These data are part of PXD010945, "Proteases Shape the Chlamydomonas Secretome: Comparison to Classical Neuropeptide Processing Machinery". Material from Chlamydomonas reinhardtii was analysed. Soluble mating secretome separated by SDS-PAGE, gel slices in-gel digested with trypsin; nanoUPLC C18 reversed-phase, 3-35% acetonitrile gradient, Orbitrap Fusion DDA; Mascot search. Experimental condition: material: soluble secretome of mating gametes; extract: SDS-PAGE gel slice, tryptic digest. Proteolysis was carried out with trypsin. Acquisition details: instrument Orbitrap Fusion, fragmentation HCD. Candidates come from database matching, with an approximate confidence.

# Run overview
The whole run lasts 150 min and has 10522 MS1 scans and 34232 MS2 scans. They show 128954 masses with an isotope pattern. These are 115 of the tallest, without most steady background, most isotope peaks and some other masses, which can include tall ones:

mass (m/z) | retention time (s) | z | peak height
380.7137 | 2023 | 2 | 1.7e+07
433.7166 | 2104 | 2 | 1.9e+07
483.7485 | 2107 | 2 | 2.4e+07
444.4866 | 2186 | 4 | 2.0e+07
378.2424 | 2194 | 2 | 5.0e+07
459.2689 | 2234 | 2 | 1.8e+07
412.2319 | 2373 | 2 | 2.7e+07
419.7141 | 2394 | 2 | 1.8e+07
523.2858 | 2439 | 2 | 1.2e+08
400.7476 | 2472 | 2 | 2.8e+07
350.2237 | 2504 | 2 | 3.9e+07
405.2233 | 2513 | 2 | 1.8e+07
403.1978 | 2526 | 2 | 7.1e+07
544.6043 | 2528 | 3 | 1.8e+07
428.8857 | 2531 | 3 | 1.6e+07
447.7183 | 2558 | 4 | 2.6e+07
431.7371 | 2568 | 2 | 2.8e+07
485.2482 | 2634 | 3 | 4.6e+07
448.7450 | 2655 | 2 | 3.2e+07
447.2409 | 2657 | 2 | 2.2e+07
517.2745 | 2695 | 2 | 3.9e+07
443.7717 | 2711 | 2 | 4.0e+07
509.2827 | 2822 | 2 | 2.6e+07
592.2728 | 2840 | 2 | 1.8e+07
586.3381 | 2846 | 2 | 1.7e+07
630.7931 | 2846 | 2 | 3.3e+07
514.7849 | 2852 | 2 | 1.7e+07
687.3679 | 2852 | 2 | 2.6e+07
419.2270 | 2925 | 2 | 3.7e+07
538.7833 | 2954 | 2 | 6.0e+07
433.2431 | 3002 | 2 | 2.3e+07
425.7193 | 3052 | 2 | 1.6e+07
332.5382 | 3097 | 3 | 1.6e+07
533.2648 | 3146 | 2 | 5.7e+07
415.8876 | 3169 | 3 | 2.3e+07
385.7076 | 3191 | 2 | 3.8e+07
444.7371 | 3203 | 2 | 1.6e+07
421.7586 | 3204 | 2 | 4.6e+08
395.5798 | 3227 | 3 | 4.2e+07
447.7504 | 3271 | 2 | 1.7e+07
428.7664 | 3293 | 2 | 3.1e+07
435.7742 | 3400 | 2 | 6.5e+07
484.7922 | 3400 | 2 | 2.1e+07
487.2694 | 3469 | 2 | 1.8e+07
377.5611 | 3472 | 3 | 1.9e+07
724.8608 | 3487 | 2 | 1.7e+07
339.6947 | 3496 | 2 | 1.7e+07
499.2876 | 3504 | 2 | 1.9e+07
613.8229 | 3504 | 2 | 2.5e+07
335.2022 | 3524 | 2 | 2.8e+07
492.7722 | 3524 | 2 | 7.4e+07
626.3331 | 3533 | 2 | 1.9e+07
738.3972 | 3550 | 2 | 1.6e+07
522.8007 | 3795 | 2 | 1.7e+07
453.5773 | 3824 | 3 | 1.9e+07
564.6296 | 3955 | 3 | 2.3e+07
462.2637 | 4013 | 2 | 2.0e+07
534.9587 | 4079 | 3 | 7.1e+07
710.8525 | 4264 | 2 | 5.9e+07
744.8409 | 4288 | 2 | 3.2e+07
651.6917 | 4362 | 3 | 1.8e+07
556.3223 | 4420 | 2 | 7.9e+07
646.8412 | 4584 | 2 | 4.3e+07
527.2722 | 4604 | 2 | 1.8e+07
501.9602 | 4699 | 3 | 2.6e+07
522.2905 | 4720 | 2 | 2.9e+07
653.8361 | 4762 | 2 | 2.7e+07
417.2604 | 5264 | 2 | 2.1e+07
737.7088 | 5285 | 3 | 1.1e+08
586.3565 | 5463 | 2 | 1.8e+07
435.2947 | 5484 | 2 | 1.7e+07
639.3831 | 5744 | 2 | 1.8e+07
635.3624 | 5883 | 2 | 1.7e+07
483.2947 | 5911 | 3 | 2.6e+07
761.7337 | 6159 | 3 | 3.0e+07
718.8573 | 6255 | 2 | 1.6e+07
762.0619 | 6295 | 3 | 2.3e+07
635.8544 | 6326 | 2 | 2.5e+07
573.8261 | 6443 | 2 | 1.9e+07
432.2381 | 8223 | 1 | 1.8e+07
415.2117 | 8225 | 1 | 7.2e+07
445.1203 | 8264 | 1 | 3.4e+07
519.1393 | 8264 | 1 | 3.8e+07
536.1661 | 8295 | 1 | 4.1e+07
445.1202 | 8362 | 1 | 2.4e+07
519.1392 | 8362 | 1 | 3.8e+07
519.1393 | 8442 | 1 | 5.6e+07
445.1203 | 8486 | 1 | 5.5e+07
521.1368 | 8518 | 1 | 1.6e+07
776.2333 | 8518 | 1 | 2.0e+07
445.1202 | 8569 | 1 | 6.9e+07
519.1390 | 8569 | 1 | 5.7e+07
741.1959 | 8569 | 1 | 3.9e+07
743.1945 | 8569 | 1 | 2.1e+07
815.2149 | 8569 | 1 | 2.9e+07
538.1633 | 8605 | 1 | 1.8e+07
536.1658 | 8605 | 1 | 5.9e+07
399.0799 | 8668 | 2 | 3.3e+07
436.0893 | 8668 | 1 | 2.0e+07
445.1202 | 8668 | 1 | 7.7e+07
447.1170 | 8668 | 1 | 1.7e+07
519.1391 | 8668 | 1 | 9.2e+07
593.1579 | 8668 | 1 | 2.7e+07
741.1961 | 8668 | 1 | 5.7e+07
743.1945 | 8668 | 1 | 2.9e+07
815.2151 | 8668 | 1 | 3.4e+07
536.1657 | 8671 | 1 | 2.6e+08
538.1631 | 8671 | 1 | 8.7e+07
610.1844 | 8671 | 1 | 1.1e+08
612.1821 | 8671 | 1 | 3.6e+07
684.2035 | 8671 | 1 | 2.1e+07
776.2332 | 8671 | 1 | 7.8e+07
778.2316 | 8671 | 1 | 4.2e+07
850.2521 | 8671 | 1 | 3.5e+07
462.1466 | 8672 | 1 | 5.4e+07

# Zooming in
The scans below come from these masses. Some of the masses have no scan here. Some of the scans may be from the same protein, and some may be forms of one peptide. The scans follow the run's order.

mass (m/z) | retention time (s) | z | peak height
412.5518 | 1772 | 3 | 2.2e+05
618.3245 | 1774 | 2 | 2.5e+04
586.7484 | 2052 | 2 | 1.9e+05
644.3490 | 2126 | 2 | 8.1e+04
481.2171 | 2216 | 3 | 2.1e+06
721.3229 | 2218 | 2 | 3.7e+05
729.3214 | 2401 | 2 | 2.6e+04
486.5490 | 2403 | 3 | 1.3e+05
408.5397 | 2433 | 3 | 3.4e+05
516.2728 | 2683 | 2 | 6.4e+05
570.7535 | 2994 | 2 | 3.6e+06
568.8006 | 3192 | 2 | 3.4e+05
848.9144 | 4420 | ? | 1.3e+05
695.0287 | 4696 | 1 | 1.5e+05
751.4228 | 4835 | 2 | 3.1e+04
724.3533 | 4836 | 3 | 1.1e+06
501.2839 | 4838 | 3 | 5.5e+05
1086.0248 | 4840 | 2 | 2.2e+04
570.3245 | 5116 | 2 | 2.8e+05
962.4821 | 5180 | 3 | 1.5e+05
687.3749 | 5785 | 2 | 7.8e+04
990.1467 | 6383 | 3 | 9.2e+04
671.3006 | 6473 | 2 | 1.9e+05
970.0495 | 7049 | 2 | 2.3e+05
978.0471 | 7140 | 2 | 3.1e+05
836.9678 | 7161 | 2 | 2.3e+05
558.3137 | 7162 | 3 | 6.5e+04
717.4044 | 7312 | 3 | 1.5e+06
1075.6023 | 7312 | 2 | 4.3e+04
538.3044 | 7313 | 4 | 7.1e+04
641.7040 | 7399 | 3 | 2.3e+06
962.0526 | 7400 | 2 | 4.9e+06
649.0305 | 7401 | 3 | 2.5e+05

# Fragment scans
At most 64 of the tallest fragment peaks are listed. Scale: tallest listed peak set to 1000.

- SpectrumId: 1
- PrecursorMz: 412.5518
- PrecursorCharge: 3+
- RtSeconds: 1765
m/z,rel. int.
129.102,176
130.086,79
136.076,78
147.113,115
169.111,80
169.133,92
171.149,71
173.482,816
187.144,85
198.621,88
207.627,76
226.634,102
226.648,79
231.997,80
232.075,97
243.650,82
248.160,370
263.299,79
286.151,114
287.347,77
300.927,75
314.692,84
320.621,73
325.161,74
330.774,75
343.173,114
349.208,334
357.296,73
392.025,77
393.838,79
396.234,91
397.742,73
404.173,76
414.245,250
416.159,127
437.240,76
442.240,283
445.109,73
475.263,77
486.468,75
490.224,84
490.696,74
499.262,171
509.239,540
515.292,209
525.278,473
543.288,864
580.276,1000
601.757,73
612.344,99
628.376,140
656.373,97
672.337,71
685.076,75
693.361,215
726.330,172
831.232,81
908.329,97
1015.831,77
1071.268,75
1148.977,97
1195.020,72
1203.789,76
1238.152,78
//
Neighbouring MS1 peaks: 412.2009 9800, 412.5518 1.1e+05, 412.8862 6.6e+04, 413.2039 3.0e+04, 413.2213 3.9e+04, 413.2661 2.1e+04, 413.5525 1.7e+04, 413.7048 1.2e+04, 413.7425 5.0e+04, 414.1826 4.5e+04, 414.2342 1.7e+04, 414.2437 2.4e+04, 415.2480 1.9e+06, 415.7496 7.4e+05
Interpreted peaks:
129.102	y1-H2O
130.086	y1-NH3
147.113	y1
232.075	internal AC(+57.02)
248.160	y2
286.151	b2
325.161	b3-H2O
343.173	b3
349.208	y3
414.245	a4
442.240	b4
509.239	y4
515.292	a5
525.278	b5-H2O
543.288	b5
580.276	y5
628.376	a6
656.373	b6
693.361	y6
Possible sequences:
1. ERGVTIAC(+57.02)TTK, probability 0.99
Source protein: Elongation factor Tu, chloroplastic (CHLRE_12g498600v5, A0A2K3D3E1)

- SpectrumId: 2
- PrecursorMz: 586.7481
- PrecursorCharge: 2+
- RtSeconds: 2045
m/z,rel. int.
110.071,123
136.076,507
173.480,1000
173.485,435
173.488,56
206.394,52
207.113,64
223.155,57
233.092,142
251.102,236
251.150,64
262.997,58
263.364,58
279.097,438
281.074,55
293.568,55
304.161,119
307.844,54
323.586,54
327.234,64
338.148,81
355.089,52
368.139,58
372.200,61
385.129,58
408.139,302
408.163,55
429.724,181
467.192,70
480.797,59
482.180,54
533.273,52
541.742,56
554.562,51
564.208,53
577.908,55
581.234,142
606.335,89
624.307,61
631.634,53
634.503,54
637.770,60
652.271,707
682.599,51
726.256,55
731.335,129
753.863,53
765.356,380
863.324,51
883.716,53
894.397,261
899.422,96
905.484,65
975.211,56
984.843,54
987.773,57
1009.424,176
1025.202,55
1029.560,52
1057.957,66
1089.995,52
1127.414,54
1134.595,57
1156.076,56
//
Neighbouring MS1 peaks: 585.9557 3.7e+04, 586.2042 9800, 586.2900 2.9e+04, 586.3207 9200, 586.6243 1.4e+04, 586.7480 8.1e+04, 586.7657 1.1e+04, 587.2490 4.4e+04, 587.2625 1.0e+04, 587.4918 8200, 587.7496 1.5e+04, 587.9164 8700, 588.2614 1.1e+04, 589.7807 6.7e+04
Interpreted peaks:
136.076	imm. Y
251.102	a2
279.097	b2
338.148	y2
408.139	b3
467.192	y3
564.208	y4-NH3
581.234	y4
652.271	y5
765.356	y6
894.397	y7
1009.424	y8
Possible sequences:
1. YDEIANEM(+31.99)R, probability 0.80
Source protein: Elongation factor Tu, chloroplastic (CHLRE_12g498600v5, A0A2K3D3E1), if the peptide is right

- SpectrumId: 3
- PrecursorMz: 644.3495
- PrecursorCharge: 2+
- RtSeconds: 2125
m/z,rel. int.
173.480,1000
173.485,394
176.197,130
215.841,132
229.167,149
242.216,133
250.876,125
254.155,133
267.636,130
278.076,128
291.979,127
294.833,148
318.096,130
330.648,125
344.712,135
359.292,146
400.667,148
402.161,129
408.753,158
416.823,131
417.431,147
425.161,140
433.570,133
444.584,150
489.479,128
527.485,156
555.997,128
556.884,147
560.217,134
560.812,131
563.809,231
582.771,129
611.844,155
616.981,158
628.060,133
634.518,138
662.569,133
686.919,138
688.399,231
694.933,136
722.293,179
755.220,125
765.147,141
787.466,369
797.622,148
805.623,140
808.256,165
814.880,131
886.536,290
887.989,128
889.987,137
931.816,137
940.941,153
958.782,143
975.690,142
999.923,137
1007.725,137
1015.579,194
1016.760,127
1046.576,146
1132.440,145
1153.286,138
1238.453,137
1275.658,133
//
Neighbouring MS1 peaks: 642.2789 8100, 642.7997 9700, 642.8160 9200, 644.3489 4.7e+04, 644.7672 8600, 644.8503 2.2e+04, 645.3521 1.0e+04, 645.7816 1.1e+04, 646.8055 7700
Interpreted peaks:
402.161	b4
563.809	y10-NH3^2
688.399	y6
787.466	y7
886.536	y8
1015.579	y9
Possible sequences:
1. SGQEVVNLKGEK, probability 0.70
Source protein: Elongation factor Tu, chloroplastic (CHLRE_12g498600v5, A0A2K3D3E1), if the peptide is right

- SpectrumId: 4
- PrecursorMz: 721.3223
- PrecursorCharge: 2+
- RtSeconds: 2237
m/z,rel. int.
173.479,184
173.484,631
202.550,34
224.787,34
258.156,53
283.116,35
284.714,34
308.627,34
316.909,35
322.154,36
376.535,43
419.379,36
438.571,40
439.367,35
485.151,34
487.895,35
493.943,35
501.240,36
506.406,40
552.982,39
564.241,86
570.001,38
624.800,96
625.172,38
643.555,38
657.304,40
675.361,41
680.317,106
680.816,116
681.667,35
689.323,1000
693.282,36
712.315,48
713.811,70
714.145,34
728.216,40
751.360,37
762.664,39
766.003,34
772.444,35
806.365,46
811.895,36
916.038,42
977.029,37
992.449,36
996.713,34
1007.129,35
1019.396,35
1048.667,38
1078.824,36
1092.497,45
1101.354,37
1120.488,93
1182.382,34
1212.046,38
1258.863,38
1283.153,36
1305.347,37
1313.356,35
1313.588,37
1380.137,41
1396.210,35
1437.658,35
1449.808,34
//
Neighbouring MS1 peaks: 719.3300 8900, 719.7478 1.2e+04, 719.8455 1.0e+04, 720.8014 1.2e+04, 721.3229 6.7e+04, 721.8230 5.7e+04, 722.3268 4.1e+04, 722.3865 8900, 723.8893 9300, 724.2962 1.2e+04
Interpreted peaks:
258.156	a2
322.154	y2
501.240	y4-CH4SO
564.241	b4
689.323	precursor-CH4SO^2
693.282	b5
712.315	precursor-H2O^2
806.365	b6
1092.497	a9
1120.488	b9
Possible sequences:
1. ERYDEIANEM(+15.99)R, probability 0.90
Source protein: Elongation factor Tu, chloroplastic (CHLRE_12g498600v5, A0A2K3D3E1)

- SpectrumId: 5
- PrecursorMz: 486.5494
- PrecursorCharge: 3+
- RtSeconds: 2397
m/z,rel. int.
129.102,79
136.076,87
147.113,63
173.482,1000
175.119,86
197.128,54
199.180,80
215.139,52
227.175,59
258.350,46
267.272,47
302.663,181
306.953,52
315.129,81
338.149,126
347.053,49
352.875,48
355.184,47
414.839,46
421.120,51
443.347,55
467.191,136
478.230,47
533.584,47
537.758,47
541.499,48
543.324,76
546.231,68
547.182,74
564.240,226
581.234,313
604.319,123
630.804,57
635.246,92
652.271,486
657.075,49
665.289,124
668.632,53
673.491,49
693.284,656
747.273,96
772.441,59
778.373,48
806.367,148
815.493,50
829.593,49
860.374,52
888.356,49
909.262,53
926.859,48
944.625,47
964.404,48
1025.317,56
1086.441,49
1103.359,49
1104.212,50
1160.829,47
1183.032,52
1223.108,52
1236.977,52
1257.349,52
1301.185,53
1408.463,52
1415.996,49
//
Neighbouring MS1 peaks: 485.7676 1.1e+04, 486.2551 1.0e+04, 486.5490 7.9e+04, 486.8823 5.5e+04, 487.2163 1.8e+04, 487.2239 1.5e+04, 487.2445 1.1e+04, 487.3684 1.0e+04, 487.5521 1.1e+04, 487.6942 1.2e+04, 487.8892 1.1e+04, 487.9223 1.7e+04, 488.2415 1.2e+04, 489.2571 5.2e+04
Relative to scan 4, the neutral mass is about 16.00 Da heavier. The peaks in common include that scan's b4, b5 and b6. Shifted by that mass: scan 4's y2 to 338.149.
Interpreted peaks:
136.076	imm. Y
175.119	y1
315.129	internal ANE
338.149	y2
467.191	y3
546.231	b4-H2O
564.240	b4
581.234	y4
635.246	y5-NH3
652.271	y5
665.289	a5
693.284	b5
778.373	a6
806.367	b6
860.374	b7-NH3
Possible sequences:
1. ERYDEIANEM(+31.99)R, probability 0.90
Source protein: Elongation factor Tu, chloroplastic (CHLRE_12g498600v5, A0A2K3D3E1)

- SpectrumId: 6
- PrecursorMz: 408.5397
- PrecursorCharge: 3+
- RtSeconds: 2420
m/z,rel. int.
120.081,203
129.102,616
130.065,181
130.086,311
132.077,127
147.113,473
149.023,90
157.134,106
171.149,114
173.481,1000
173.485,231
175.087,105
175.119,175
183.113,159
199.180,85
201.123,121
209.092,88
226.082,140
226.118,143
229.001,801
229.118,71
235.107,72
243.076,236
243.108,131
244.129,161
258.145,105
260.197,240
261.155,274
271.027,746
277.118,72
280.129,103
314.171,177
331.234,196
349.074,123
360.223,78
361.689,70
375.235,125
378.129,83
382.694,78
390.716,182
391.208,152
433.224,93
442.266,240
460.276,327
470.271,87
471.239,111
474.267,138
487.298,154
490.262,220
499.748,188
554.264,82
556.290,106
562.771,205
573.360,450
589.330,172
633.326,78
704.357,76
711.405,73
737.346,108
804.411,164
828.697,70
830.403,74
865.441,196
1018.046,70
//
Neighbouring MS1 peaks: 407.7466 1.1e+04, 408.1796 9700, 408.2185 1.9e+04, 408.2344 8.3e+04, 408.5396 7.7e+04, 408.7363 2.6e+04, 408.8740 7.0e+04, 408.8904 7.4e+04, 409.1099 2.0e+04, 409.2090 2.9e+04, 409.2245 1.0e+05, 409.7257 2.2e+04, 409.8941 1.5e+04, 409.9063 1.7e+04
Interpreted peaks:
120.081	imm. F
129.102	a2
130.086	y1-NH3
147.113	y1
244.129	y2-NH3
261.155	y2
360.223	y3
378.129	internal DDF
433.224	y7^2
490.262	y4-NH3
554.264	y9-NH3^2
562.771	y9^2
737.346	y6
865.441	y7
Possible sequences:
1. VGW(+15.99)KDDFVNK, probability 0.75
Source protein: Elongation factor Tu, chloroplastic (CHLRE_12g498600v5, A0A2K3D3E1), if the peptide is right

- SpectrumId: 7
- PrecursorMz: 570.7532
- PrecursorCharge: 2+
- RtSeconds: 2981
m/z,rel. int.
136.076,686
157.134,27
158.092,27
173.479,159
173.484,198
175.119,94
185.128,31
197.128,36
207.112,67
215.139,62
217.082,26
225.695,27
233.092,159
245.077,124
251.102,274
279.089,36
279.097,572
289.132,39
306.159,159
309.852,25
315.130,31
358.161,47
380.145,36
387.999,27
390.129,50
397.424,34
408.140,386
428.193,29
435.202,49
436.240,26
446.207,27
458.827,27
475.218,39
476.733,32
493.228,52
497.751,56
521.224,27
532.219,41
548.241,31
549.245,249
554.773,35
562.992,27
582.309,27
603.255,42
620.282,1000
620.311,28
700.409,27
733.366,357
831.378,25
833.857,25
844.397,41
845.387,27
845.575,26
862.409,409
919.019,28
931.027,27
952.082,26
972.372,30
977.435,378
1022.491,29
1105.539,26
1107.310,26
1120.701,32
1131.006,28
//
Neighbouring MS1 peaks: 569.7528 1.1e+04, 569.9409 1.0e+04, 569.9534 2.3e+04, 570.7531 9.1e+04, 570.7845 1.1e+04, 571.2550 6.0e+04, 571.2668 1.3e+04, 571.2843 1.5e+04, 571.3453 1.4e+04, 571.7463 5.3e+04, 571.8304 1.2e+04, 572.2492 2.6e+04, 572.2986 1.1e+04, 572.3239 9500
Interpreted peaks:
136.076	imm. Y
157.134	internal IA-CO
158.092	y1-NH3
175.119	y1
185.128	internal IA
217.082	internal DE-CO
245.077	internal DE
251.102	a2
279.097	b2
289.132	y2-NH3
306.159	y2
315.130	internal ANE
358.161	internal DEI
380.145	a3
390.129	b3-H2O
408.140	b3
435.202	y3
493.228	a4
521.224	b4
532.219	y4-NH3
549.245	y4
603.255	y5-NH3
620.282	y5
733.366	y6
844.397	y7-H2O
845.387	y7-NH3
862.409	y7
977.435	y8
Possible sequences:
1. YDEIANEMR, probability 0.99
Source protein: Elongation factor Tu, chloroplastic (CHLRE_12g498600v5, A0A2K3D3E1)

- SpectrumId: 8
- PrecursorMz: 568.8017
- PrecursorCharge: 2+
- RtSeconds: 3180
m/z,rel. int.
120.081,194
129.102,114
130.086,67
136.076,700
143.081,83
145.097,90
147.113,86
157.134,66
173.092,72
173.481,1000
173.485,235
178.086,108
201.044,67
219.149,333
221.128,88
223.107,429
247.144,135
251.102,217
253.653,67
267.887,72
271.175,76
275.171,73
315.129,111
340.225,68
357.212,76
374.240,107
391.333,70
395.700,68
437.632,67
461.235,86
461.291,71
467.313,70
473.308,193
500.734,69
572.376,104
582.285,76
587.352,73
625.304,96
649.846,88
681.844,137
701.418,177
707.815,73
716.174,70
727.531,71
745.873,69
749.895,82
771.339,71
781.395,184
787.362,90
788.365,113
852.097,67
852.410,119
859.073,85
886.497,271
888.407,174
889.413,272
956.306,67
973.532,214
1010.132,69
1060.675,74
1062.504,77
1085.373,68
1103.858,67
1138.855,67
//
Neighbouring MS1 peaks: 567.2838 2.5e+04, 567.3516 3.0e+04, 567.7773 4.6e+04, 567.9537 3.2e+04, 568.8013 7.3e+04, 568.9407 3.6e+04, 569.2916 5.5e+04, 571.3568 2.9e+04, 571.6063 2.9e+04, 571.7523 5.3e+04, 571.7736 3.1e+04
Interpreted peaks:
129.102	y1-H2O
130.086	y1-NH3
136.076	imm. Y
147.113	y1
223.107	a2
251.102	b2
315.129	internal GQE
357.212	y3-NH3
374.240	y3
473.308	y4
572.376	y5
701.418	y6
886.497	y8
973.532	y9
Possible sequences:
1. YSGQEVVNLK, probability 0.99
Source protein: Elongation factor Tu, chloroplastic (CHLRE_12g498600v5, A0A2K3D3E1)

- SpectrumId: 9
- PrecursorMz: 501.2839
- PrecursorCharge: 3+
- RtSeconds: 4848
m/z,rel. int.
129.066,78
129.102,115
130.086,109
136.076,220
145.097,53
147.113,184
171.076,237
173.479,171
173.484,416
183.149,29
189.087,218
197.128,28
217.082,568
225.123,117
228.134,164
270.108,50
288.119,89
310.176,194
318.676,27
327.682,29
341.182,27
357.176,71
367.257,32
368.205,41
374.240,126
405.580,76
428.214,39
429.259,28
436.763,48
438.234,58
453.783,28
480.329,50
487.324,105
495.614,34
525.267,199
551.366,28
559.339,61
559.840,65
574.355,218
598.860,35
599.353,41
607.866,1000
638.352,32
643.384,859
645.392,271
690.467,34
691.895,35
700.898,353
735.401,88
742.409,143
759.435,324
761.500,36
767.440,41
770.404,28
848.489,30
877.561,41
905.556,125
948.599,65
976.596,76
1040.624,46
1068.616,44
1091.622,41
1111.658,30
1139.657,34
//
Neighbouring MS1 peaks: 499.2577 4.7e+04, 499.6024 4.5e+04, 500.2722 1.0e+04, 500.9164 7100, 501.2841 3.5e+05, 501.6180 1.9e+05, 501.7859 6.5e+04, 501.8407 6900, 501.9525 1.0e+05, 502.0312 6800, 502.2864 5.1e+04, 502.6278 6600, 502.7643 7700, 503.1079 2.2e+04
Interpreted peaks:
129.066	internal GA
129.102	y1-H2O
130.086	y1-NH3
136.076	imm. Y
147.113	y1
189.087	a2
217.082	b2
270.108	b3-H2O
288.119	b3
310.176	y2
318.676	b6-H2O^2
327.682	b6^2
368.205	y7^2
405.580	y11^3
429.259	y12^3
438.234	y4
480.329	internal PLRL
525.267	y5
559.339	y10^2
559.840	y10^2 13C
598.860	y11-H2O^2
599.353	y11-NH3^2
607.866	y11^2
638.352	y6
643.384	y12^2
690.467	internal PLRLPI
691.895	y13-H2O^2
700.898	y13^2
735.401	y7
767.440	b7
848.489	y8
Possible sequences:
1. TDAPLRLPISGAYK, probability 0.99
Source protein: Elongation factor Tu, chloroplastic (CHLRE_12g498600v5, A0A2K3D3E1)

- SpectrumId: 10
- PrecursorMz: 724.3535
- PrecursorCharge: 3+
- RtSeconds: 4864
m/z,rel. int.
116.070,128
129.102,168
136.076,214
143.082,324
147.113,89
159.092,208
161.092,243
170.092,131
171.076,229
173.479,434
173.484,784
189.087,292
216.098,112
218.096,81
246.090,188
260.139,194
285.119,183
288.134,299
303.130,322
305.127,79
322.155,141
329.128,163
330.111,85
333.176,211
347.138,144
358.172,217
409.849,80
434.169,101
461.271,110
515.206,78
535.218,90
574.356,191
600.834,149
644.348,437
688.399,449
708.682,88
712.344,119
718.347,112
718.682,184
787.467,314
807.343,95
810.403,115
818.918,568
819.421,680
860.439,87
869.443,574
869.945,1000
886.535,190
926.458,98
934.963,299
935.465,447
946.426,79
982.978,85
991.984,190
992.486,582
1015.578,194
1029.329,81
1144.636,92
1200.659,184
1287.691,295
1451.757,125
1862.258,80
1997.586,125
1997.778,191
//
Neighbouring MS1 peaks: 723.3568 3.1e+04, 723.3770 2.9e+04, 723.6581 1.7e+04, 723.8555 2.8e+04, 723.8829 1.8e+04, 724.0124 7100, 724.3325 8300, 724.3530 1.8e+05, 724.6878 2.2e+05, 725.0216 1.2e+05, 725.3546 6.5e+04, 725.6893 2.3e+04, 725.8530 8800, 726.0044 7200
Interpreted peaks:
129.102	y1-H2O
136.076	imm. Y
147.113	y1
159.092	imm. W
161.092	a2
171.076	b2-H2O
189.087	b2
216.098	internal TN
218.096	internal NM-CO
246.090	internal NM
260.139	internal TW-CO
285.119	b3-H2O
288.134	internal TW
303.130	b3
329.128	internal TNM-H2O
333.176	y3
347.138	internal TNM
434.169	b4
461.271	y4
535.218	b5
574.356	y5
600.834	y11^2
644.348	y12^2
688.399	y6
718.347	precursor-H2O^3
718.682	precursor-NH3^3
787.467	y7
810.403	y14-NH3^2
818.918	y14^2
819.421	y14^2 13C
860.439	y15-H2O^2
869.443	y15^2
869.945	y15^2 13C
886.535	y8
926.458	y16-NH3^2
934.963	y16^2
935.465	y16^2 13C
982.978	y17-H2O^2
991.984	y17^2
1015.578	y9
1200.659	y11
1287.691	y12
Possible sequences:
1. STNMTWYSGQEVVNLKGEK, probability 0.99
Source protein: Elongation factor Tu, chloroplastic (CHLRE_12g498600v5, A0A2K3D3E1)

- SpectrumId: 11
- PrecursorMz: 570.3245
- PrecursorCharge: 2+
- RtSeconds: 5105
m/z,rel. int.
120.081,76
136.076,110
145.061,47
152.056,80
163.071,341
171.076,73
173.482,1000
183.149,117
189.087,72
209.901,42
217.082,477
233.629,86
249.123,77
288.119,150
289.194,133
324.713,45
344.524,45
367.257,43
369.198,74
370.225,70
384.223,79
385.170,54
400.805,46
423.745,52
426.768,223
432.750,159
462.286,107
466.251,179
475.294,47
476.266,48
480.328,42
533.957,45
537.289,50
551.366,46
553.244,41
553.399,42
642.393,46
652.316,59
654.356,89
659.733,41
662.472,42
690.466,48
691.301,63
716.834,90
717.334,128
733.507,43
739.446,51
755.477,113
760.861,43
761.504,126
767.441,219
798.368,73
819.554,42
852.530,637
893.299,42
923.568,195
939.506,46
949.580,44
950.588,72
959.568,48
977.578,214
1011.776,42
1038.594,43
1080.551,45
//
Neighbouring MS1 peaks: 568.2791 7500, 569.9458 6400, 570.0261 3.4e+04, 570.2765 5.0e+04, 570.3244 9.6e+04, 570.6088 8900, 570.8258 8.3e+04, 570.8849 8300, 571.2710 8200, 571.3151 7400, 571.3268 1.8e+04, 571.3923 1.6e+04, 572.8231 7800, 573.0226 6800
Against scan 9, the neutral mass is about 362.20 Da lighter. Recurring here: scan 9's b2, b3 and b7. Shifted by that mass, divided by the ion's charge: scan 9's y5 to 163.071 (y2 here), y11^2 to 426.768 (y8^2 here), y12^2 to 462.286 (y9^2 here).
Interpreted peaks:
145.061	y2-H2O
163.071	y2
189.087	a2
217.082	b2
288.119	b3
384.223	b7^2
385.170	b4
423.745	b8-H2O^2
426.768	y8^2
432.750	b8^2
462.286	y9^2
480.328	internal PLRL
642.393	y6
654.356	b6
690.466	internal PLRLPI
739.446	a7
755.477	y7
767.441	b7
852.530	y8
923.568	y9
949.580	a9
959.568	b9-H2O
977.578	b9
1038.594	y10
Possible sequences:
1. TDAPLRLPISG, probability 0.99
Source protein: Elongation factor Tu, chloroplastic (CHLRE_12g498600v5, A0A2K3D3E1)

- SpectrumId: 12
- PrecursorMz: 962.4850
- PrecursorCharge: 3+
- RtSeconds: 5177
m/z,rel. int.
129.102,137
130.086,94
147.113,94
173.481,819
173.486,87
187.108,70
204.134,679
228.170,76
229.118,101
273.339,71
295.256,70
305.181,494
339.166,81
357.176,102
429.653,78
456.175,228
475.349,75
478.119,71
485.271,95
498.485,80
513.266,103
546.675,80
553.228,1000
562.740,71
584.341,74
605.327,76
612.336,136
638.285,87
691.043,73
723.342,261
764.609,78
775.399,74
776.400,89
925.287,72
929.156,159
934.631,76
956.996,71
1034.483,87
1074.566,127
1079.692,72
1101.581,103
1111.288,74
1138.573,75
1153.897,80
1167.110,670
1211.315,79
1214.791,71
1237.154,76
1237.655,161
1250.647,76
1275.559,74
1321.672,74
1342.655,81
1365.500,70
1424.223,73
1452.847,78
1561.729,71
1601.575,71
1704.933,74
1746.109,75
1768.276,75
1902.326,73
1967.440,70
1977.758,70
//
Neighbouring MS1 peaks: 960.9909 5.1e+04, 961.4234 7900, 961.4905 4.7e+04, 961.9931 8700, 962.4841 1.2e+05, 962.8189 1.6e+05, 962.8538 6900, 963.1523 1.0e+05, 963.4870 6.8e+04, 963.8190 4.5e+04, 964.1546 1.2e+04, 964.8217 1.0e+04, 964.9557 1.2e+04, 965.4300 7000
Interpreted peaks:
129.102	y1-H2O
130.086	y1-NH3
147.113	y1
187.108	y2-NH3
204.134	y2
228.170	internal VK
229.118	b2
305.181	y3
339.166	b3-H2O
357.176	b3
456.175	y4
485.271	a5
513.266	b5
553.228	y5
584.341	a6
612.336	b6
638.285	y12^2
1074.566	b20^2
1101.581	b21-NH3^2
1138.573	b11
1167.110	b22^2
1275.559	y12
Possible sequences:
1. VEQGVVKPGDEVIFLPTHTTANPC(+47.98)TGK, probability 0.90
Source protein: Elongation factor Tu, chloroplastic (CHLRE_12g498600v5, A0A2K3D3E1)

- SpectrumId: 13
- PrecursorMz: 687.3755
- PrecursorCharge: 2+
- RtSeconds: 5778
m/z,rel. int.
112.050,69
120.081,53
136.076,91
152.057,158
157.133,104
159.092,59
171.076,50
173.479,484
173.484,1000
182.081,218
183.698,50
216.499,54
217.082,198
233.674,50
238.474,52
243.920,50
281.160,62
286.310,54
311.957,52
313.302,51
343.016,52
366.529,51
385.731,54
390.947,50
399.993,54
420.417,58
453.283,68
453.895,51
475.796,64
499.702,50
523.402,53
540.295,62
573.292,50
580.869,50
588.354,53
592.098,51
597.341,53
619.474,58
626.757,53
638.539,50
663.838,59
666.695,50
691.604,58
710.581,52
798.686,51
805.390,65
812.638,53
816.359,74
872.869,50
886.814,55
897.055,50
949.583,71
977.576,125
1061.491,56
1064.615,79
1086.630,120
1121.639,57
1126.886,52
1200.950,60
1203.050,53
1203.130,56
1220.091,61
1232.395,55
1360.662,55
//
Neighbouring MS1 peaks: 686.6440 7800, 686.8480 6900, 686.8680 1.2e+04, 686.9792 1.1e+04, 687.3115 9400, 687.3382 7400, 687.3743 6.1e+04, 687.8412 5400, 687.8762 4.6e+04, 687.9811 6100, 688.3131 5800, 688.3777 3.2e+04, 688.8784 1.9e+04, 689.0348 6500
Against scan 11, this peptide measures about 234.10 Da heavier. Shared peaks include scan 11's b2 and b9. Moved by the same mass: that scan's y8 to 1086.630 (y10 here).
Interpreted peaks:
136.076	imm. Y
182.081	y1
217.082	b2
949.583	a9
977.576	b9
1064.615	b10
1086.630	y10
1121.639	b11
Possible sequences:
1. TDAPLRLPISGAY, probability 0.99
Source protein: Elongation factor Tu, chloroplastic (CHLRE_12g498600v5, A0A2K3D3E1)

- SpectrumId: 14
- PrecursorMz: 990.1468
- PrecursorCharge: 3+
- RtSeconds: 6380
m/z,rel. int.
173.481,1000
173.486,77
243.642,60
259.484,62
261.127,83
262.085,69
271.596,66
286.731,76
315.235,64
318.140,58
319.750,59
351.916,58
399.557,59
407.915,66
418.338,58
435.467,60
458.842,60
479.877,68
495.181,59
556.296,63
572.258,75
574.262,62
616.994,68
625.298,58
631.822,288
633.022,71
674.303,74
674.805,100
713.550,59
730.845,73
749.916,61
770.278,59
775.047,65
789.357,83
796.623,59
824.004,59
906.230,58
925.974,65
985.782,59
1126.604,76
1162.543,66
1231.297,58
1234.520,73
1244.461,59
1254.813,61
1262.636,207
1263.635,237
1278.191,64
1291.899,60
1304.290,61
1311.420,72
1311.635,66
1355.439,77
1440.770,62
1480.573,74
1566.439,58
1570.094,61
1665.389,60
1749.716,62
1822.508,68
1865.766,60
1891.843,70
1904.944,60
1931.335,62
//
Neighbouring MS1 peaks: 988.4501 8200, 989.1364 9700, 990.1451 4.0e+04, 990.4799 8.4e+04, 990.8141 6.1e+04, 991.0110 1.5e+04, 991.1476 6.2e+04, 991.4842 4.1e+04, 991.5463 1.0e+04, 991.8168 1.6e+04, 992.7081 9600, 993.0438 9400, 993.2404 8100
Interpreted peaks:
262.085	b2
631.822	y12^2
789.357	b8
1234.520	b12
1262.636	y12
1263.635	y12 13C
Possible sequences:
1. NM(+15.99)ISGAAQADVC(+57.02)LLM(+15.99)VPADGNFTTAIQK, probability 0.60
Source protein: Elongation factor Tu, chloroplastic (CHLRE_12g498600v5, A0A2K3D3E1), if the peptide is right

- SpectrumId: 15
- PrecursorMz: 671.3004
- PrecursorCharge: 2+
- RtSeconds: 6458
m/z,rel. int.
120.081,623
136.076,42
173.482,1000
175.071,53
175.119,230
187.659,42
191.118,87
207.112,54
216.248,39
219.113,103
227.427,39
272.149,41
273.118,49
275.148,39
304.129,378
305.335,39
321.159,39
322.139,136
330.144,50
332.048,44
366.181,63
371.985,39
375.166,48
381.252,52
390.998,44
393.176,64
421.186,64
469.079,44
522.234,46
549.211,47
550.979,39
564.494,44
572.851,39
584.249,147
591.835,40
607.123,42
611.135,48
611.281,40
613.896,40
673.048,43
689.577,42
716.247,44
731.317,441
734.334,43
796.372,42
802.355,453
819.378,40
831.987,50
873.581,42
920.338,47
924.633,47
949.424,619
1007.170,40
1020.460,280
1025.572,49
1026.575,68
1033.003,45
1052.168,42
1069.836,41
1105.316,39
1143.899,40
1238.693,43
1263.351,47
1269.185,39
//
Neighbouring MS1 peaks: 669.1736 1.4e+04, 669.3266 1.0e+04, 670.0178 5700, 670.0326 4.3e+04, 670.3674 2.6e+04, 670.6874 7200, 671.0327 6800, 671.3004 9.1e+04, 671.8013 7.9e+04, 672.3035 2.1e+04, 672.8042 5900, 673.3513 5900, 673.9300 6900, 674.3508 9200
Interpreted peaks:
120.081	imm. F
136.076	imm. Y
175.071	b2
175.119	y1
191.118	internal FA-CO
219.113	internal FA
273.118	y2-NH3
304.129	b3-H2O
322.139	b3
366.181	internal FAF
375.166	b4-H2O
393.176	b4
421.186	y3
522.234	b5-H2O
584.249	y4
611.281	b6
731.317	y5
802.355	y6
949.424	y7
1020.460	y8
Possible sequences:
1. SSFAFAFYMDR, probability 0.99
Source protein: Elongation factor Tu, chloroplastic (CHLRE_12g498600v5, A0A2K3D3E1)

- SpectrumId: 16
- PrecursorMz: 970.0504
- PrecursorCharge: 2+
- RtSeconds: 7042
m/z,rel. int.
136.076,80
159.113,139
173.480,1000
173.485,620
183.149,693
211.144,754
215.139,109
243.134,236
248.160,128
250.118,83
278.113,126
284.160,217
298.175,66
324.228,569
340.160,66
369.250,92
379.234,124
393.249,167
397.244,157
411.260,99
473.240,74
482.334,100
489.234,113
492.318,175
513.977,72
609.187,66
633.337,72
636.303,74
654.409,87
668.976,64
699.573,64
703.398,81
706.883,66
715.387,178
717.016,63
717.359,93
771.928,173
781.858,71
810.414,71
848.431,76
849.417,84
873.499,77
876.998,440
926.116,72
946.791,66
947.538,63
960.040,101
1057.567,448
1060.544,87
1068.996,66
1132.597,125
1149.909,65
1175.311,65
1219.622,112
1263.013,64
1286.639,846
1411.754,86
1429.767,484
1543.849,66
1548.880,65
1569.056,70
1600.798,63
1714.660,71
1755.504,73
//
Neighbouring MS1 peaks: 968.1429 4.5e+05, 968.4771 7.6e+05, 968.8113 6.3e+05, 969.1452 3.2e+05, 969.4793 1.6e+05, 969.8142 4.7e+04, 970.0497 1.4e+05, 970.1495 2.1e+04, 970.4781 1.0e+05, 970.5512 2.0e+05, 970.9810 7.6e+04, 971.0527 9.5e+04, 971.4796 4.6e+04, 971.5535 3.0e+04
Interpreted peaks:
159.113	a2
248.160	y2
284.160	b3
298.175	internal PIS
324.228	internal PIL
369.250	a4
379.234	b4-H2O
397.244	b4
411.260	internal LPIS
492.318	b5-H2O
703.398	y6
715.387	y13^2
771.928	y14^2
873.499	y8
876.998	y16^2
1057.567	y9-H2O
1132.597	y10
1219.622	y11
1411.754	y13-H2O
1429.767	y13
Possible sequences:
1. SVPILPISGW(+15.99)LGDNLITK, probability 0.75
Source protein: Elongation factor Tu, chloroplastic (CHLRE_12g498600v5, A0A2K3D3E1), if the peptide is right

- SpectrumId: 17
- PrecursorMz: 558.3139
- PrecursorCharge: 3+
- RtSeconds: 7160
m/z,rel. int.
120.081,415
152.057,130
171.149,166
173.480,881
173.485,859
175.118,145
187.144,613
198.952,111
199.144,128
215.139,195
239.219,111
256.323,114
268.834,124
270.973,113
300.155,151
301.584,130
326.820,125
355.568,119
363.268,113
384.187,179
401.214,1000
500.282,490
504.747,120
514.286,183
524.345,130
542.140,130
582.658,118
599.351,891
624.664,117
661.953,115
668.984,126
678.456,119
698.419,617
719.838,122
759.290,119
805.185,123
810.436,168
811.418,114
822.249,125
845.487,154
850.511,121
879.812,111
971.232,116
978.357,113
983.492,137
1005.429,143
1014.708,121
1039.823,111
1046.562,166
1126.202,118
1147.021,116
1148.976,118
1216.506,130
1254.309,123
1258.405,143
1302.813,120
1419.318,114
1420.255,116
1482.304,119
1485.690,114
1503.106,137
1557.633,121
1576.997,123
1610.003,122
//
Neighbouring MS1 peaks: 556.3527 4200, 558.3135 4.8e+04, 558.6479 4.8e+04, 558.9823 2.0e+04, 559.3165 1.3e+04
Interpreted peaks:
120.081	imm. F
171.149	internal VV-CO
175.118	y1
187.144	a2
199.144	internal VV
215.139	b2
300.155	internal LDA
384.187	y3-NH3
401.214	y3
500.282	y4
514.286	b5
599.351	y5
698.419	y6
810.436	b8-H2O
811.418	b8-NH3
845.487	y7
1046.562	y9
Possible sequences:
1. TLLDALNSFVVVPER, probability 0.99
Source protein: Elongation factor Tu, chloroplastic (CHLRE_12g498600v5, A0A2K3D3E1)

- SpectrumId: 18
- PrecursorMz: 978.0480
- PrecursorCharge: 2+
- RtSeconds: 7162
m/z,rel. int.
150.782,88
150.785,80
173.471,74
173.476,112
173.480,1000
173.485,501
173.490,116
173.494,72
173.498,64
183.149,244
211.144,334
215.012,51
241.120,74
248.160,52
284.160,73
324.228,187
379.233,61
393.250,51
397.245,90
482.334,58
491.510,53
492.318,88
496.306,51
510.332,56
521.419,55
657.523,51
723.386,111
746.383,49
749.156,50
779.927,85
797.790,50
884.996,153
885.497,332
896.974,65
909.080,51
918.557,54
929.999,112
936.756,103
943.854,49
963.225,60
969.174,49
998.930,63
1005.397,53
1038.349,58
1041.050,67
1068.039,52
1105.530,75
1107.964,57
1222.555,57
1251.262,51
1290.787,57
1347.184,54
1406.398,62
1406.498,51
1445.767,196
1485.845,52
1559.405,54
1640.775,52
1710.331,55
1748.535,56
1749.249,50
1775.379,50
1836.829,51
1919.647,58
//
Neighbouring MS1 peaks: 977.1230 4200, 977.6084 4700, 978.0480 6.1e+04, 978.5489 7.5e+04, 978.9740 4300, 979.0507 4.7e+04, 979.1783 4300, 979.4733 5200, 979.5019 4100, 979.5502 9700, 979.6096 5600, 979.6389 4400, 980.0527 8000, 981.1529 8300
Interpreted peaks:
248.160	y2
284.160	b3
379.233	b4-H2O
397.245	b4
482.334	a5
492.318	b5-H2O
510.332	b5
723.386	y13^2
779.927	y14^2
884.996	y16^2
1445.767	y13
Possible sequences:
1. SVPILPISGW(+31.99)LGDNLITK, probability 0.30
Source protein: Elongation factor Tu, chloroplastic (CHLRE_12g498600v5, A0A2K3D3E1), if the peptide is right

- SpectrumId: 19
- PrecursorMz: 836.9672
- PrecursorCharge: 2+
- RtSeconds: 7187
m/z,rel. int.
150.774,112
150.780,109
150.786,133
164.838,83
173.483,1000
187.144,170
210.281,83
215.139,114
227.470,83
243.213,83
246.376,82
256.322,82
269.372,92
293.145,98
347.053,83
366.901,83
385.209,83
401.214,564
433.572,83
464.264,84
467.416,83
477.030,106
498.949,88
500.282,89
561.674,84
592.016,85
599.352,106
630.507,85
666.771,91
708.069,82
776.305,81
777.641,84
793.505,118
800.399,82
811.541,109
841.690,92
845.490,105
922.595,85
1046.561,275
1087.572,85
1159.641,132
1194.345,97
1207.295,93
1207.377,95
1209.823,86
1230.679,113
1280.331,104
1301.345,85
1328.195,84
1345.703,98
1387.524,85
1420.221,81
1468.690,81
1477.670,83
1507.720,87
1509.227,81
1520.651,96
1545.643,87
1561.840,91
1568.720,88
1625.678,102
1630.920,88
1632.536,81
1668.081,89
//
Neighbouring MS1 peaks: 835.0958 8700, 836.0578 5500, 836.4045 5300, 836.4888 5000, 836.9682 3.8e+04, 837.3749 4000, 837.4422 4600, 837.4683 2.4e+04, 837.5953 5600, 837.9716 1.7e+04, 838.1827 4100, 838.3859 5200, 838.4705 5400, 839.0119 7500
The same neutral mass as scan 17, in a different charge state and at about the same time. Shared peaks include scan 17's b2, y3, y4, y5, y7 and y9.
Interpreted peaks:
187.144	a2
215.139	b2
401.214	y3
500.282	y4
599.352	y5
845.490	y7
1046.561	y9
1159.641	y10
1230.679	y11
1345.703	y12
Possible sequences:
1. TLLDALNSFVVVPER, probability 0.99
Source protein: Elongation factor Tu, chloroplastic (CHLRE_12g498600v5, A0A2K3D3E1)

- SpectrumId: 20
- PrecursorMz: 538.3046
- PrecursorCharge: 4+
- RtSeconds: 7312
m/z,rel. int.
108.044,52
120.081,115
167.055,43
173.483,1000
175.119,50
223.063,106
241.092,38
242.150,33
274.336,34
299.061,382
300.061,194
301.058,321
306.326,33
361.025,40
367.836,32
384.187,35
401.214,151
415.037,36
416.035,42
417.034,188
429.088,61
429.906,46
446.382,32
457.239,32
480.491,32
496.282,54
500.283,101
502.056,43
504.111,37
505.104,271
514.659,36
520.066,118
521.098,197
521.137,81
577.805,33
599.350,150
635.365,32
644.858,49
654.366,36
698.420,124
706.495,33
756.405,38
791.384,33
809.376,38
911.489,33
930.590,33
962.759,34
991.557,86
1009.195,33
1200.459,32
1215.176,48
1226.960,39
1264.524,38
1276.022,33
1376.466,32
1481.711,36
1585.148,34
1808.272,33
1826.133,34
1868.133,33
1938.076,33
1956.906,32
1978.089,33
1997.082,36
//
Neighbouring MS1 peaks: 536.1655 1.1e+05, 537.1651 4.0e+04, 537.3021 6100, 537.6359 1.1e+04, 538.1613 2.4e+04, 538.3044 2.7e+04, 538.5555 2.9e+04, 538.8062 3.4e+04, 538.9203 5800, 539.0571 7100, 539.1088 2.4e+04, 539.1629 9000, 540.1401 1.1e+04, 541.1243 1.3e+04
Against scan 17, the neutral mass is about 477.27 Da heavier. Shared peaks include scan 17's y1, y3, y4, y5 and y6. Moved by the same mass: that scan's b5 to 991.557 (b9 here).
Interpreted peaks:
120.081	imm. F
175.119	y1
242.150	b2
384.187	y3-NH3
401.214	y3
496.282	b9^2
500.283	y4
599.350	y5
698.420	y6
991.557	b9
Possible sequences:
1. IQVHTLLDALNSFVVVPER, probability 0.90
Source protein: Elongation factor Tu, chloroplastic (CHLRE_12g498600v5, A0A2K3D3E1)

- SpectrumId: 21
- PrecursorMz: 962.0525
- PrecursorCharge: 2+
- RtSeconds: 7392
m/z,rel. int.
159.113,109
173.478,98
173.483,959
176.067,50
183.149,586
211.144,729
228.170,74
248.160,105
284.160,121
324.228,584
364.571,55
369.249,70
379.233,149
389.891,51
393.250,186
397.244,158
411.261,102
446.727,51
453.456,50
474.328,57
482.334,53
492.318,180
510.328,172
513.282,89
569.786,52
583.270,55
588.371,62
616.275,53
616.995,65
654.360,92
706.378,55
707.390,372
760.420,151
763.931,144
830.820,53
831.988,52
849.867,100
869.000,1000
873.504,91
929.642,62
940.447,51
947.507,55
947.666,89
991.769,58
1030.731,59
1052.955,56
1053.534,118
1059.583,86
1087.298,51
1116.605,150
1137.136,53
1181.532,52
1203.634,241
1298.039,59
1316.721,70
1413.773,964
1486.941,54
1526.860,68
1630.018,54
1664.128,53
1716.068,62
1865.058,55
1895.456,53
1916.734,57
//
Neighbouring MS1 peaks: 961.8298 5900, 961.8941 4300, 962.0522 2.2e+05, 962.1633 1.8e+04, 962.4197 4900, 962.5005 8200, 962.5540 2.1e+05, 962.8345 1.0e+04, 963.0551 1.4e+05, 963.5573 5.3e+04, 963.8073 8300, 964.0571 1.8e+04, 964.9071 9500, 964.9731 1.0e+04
Interpreted peaks:
159.113	a2
183.149	internal PI-CO
211.144	internal PI
248.160	y2
284.160	b3
324.228	internal PIL
369.249	a4
379.233	b4-H2O
397.244	b4
411.261	internal LPIS
474.328	y4
482.334	a5
492.318	b5-H2O
510.328	b5
588.371	y5
654.360	internal PISGWL
707.390	y13^2
760.420	y7
763.931	y14^2
869.000	y16^2
873.504	y8
1059.583	y9
1116.605	y10
1203.634	y11
1316.721	y12
1413.773	y13
1526.860	y14
Possible sequences:
1. SVPILPISGWLGDNLITK, probability 0.99
Source protein: Elongation factor Tu, chloroplastic (CHLRE_12g498600v5, A0A2K3D3E1)

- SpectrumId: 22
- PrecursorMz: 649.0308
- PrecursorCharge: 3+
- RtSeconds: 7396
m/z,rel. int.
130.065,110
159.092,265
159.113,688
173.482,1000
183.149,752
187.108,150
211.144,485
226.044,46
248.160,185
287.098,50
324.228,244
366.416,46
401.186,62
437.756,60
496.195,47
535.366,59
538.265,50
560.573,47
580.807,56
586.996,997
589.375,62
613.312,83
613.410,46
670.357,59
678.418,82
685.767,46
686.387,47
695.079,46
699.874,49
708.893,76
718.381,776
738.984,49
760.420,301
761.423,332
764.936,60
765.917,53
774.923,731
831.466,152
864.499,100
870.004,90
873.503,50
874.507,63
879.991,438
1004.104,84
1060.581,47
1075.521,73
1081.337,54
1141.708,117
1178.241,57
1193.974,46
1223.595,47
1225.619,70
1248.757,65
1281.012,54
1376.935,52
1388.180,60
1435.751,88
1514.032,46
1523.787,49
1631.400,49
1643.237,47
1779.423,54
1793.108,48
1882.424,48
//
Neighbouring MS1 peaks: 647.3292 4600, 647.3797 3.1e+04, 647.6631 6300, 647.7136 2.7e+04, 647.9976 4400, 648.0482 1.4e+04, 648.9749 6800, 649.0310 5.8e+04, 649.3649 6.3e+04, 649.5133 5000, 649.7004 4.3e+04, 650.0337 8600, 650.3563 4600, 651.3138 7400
Interpreted peaks: none made
Possible sequences: no confident match

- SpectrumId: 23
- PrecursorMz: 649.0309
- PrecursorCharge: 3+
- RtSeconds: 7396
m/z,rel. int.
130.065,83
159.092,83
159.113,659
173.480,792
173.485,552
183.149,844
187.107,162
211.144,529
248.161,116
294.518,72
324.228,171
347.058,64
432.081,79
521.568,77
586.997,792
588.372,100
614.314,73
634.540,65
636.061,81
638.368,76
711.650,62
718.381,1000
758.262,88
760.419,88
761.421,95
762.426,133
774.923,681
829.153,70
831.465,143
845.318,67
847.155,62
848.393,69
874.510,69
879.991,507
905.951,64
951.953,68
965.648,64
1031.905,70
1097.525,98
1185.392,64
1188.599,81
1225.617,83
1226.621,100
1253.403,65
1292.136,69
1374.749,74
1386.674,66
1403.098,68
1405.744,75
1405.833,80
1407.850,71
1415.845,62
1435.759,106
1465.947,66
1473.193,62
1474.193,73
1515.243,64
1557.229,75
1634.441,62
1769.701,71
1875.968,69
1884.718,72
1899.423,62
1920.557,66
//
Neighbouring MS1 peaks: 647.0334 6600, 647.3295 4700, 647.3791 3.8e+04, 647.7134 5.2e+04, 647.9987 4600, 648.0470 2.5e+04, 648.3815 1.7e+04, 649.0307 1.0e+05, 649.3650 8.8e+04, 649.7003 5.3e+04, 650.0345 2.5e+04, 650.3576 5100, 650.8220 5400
Interpreted peaks:
159.092	imm. W
159.113	a2
187.107	b2
248.161	y2
324.228	internal PIL
586.997	y16^3
588.372	y5
718.381	y13^2
774.923	y14^2
831.465	y15^2
879.991	y16^2
1225.617	y11
1226.621	y11 13C
1435.759	y13
Possible sequences:
1. SVPILPISGWLGDNLITK, carrying a sodium ion in place of a proton (+21.982 Da) at an undetermined site, probability 0.40
Source protein: Elongation factor Tu, chloroplastic (CHLRE_12g498600v5, A0A2K3D3E1), if the peptide is right

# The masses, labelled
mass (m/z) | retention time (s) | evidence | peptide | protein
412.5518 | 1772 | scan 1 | ERGVTIAC(+57.02)TTK | Elongation factor Tu, chloroplastic (A0A2K3D3E1)
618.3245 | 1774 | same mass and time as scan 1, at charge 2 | ERGVTIAC(+57.02)TTK | Elongation factor Tu, chloroplastic (A0A2K3D3E1)
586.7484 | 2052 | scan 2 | YDEIANEM(+31.99)R (uncertain) | Elongation factor Tu, chloroplastic (A0A2K3D3E1), if the peptide is right
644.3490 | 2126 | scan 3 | SGQEVVNLKGEK (uncertain) | Elongation factor Tu, chloroplastic (A0A2K3D3E1), if the peptide is right
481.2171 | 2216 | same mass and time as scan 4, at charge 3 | ERYDEIANEM(+15.99)R | Elongation factor Tu, chloroplastic (A0A2K3D3E1)
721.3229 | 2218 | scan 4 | ERYDEIANEM(+15.99)R | Elongation factor Tu, chloroplastic (A0A2K3D3E1)
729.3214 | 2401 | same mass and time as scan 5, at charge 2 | ERYDEIANEM(+31.99)R | Elongation factor Tu, chloroplastic (A0A2K3D3E1)
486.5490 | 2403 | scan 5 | ERYDEIANEM(+31.99)R | Elongation factor Tu, chloroplastic (A0A2K3D3E1)
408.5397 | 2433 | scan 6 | VGW(+15.99)KDDFVNK (uncertain) | Elongation factor Tu, chloroplastic (A0A2K3D3E1), if the peptide is right
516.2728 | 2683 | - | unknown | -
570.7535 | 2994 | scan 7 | YDEIANEMR | Elongation factor Tu, chloroplastic (A0A2K3D3E1)
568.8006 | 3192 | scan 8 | YSGQEVVNLK | Elongation factor Tu, chloroplastic (A0A2K3D3E1)
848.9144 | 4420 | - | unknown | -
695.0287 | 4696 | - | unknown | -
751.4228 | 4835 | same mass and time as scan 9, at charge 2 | TDAPLRLPISGAYK | Elongation factor Tu, chloroplastic (A0A2K3D3E1)
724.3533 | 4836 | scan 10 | STNMTWYSGQEVVNLKGEK | Elongation factor Tu, chloroplastic (A0A2K3D3E1)
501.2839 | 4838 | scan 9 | TDAPLRLPISGAYK | Elongation factor Tu, chloroplastic (A0A2K3D3E1)
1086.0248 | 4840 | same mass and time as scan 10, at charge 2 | STNMTWYSGQEVVNLKGEK | Elongation factor Tu, chloroplastic (A0A2K3D3E1)
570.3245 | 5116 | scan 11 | TDAPLRLPISG | Elongation factor Tu, chloroplastic (A0A2K3D3E1)
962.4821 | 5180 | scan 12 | VEQGVVKPGDEVIFLPTHTTANPC(+47.98)TGK | Elongation factor Tu, chloroplastic (A0A2K3D3E1)
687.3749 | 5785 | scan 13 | TDAPLRLPISGAY | Elongation factor Tu, chloroplastic (A0A2K3D3E1)
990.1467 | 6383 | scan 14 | NM(+15.99)ISGAAQADVC(+57.02)LLM(+15.99)VPADGNFTTAIQK (uncertain) | Elongation factor Tu, chloroplastic (A0A2K3D3E1), if the peptide is right
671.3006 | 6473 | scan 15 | SSFAFAFYMDR | Elongation factor Tu, chloroplastic (A0A2K3D3E1)
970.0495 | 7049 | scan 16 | SVPILPISGW(+15.99)LGDNLITK (uncertain) | Elongation factor Tu, chloroplastic (A0A2K3D3E1), if the peptide is right
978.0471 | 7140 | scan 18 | SVPILPISGW(+31.99)LGDNLITK (only a guess) | Elongation factor Tu, chloroplastic (A0A2K3D3E1), if the peptide is right
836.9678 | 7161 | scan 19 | TLLDALNSFVVVPER | Elongation factor Tu, chloroplastic (A0A2K3D3E1)
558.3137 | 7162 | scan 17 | TLLDALNSFVVVPER | Elongation factor Tu, chloroplastic (A0A2K3D3E1)
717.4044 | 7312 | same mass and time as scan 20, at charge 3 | IQVHTLLDALNSFVVVPER | Elongation factor Tu, chloroplastic (A0A2K3D3E1)
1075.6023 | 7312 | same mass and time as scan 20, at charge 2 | IQVHTLLDALNSFVVVPER | Elongation factor Tu, chloroplastic (A0A2K3D3E1)
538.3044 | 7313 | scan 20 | IQVHTLLDALNSFVVVPER | Elongation factor Tu, chloroplastic (A0A2K3D3E1)
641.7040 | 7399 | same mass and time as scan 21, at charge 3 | SVPILPISGWLGDNLITK | Elongation factor Tu, chloroplastic (A0A2K3D3E1)
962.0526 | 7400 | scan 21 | SVPILPISGWLGDNLITK | Elongation factor Tu, chloroplastic (A0A2K3D3E1)
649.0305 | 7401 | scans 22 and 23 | SVPILPISGWLGDNLITK and a sodium ion in place of a proton (+21.982 Da), position not fixed by the fragments (only a guess) | Elongation factor Tu, chloroplastic (A0A2K3D3E1), if the peptide is right

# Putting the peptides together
- Scans 1, 4, 5, 7, 8, 9, 10, 11, 12, 13, 15, 17, 19, 20 and 21: 13 peptides of Elongation factor Tu, chloroplastic (CHLRE_12g498600v5, A0A2K3D3E1). These scans cover residues 91-101, 107-117, 211-221, 237-292, 294-307 and 319-345 of its 502 residues. Scans 2, 3, 6, 14, 16, 18 and 23 may belong here too.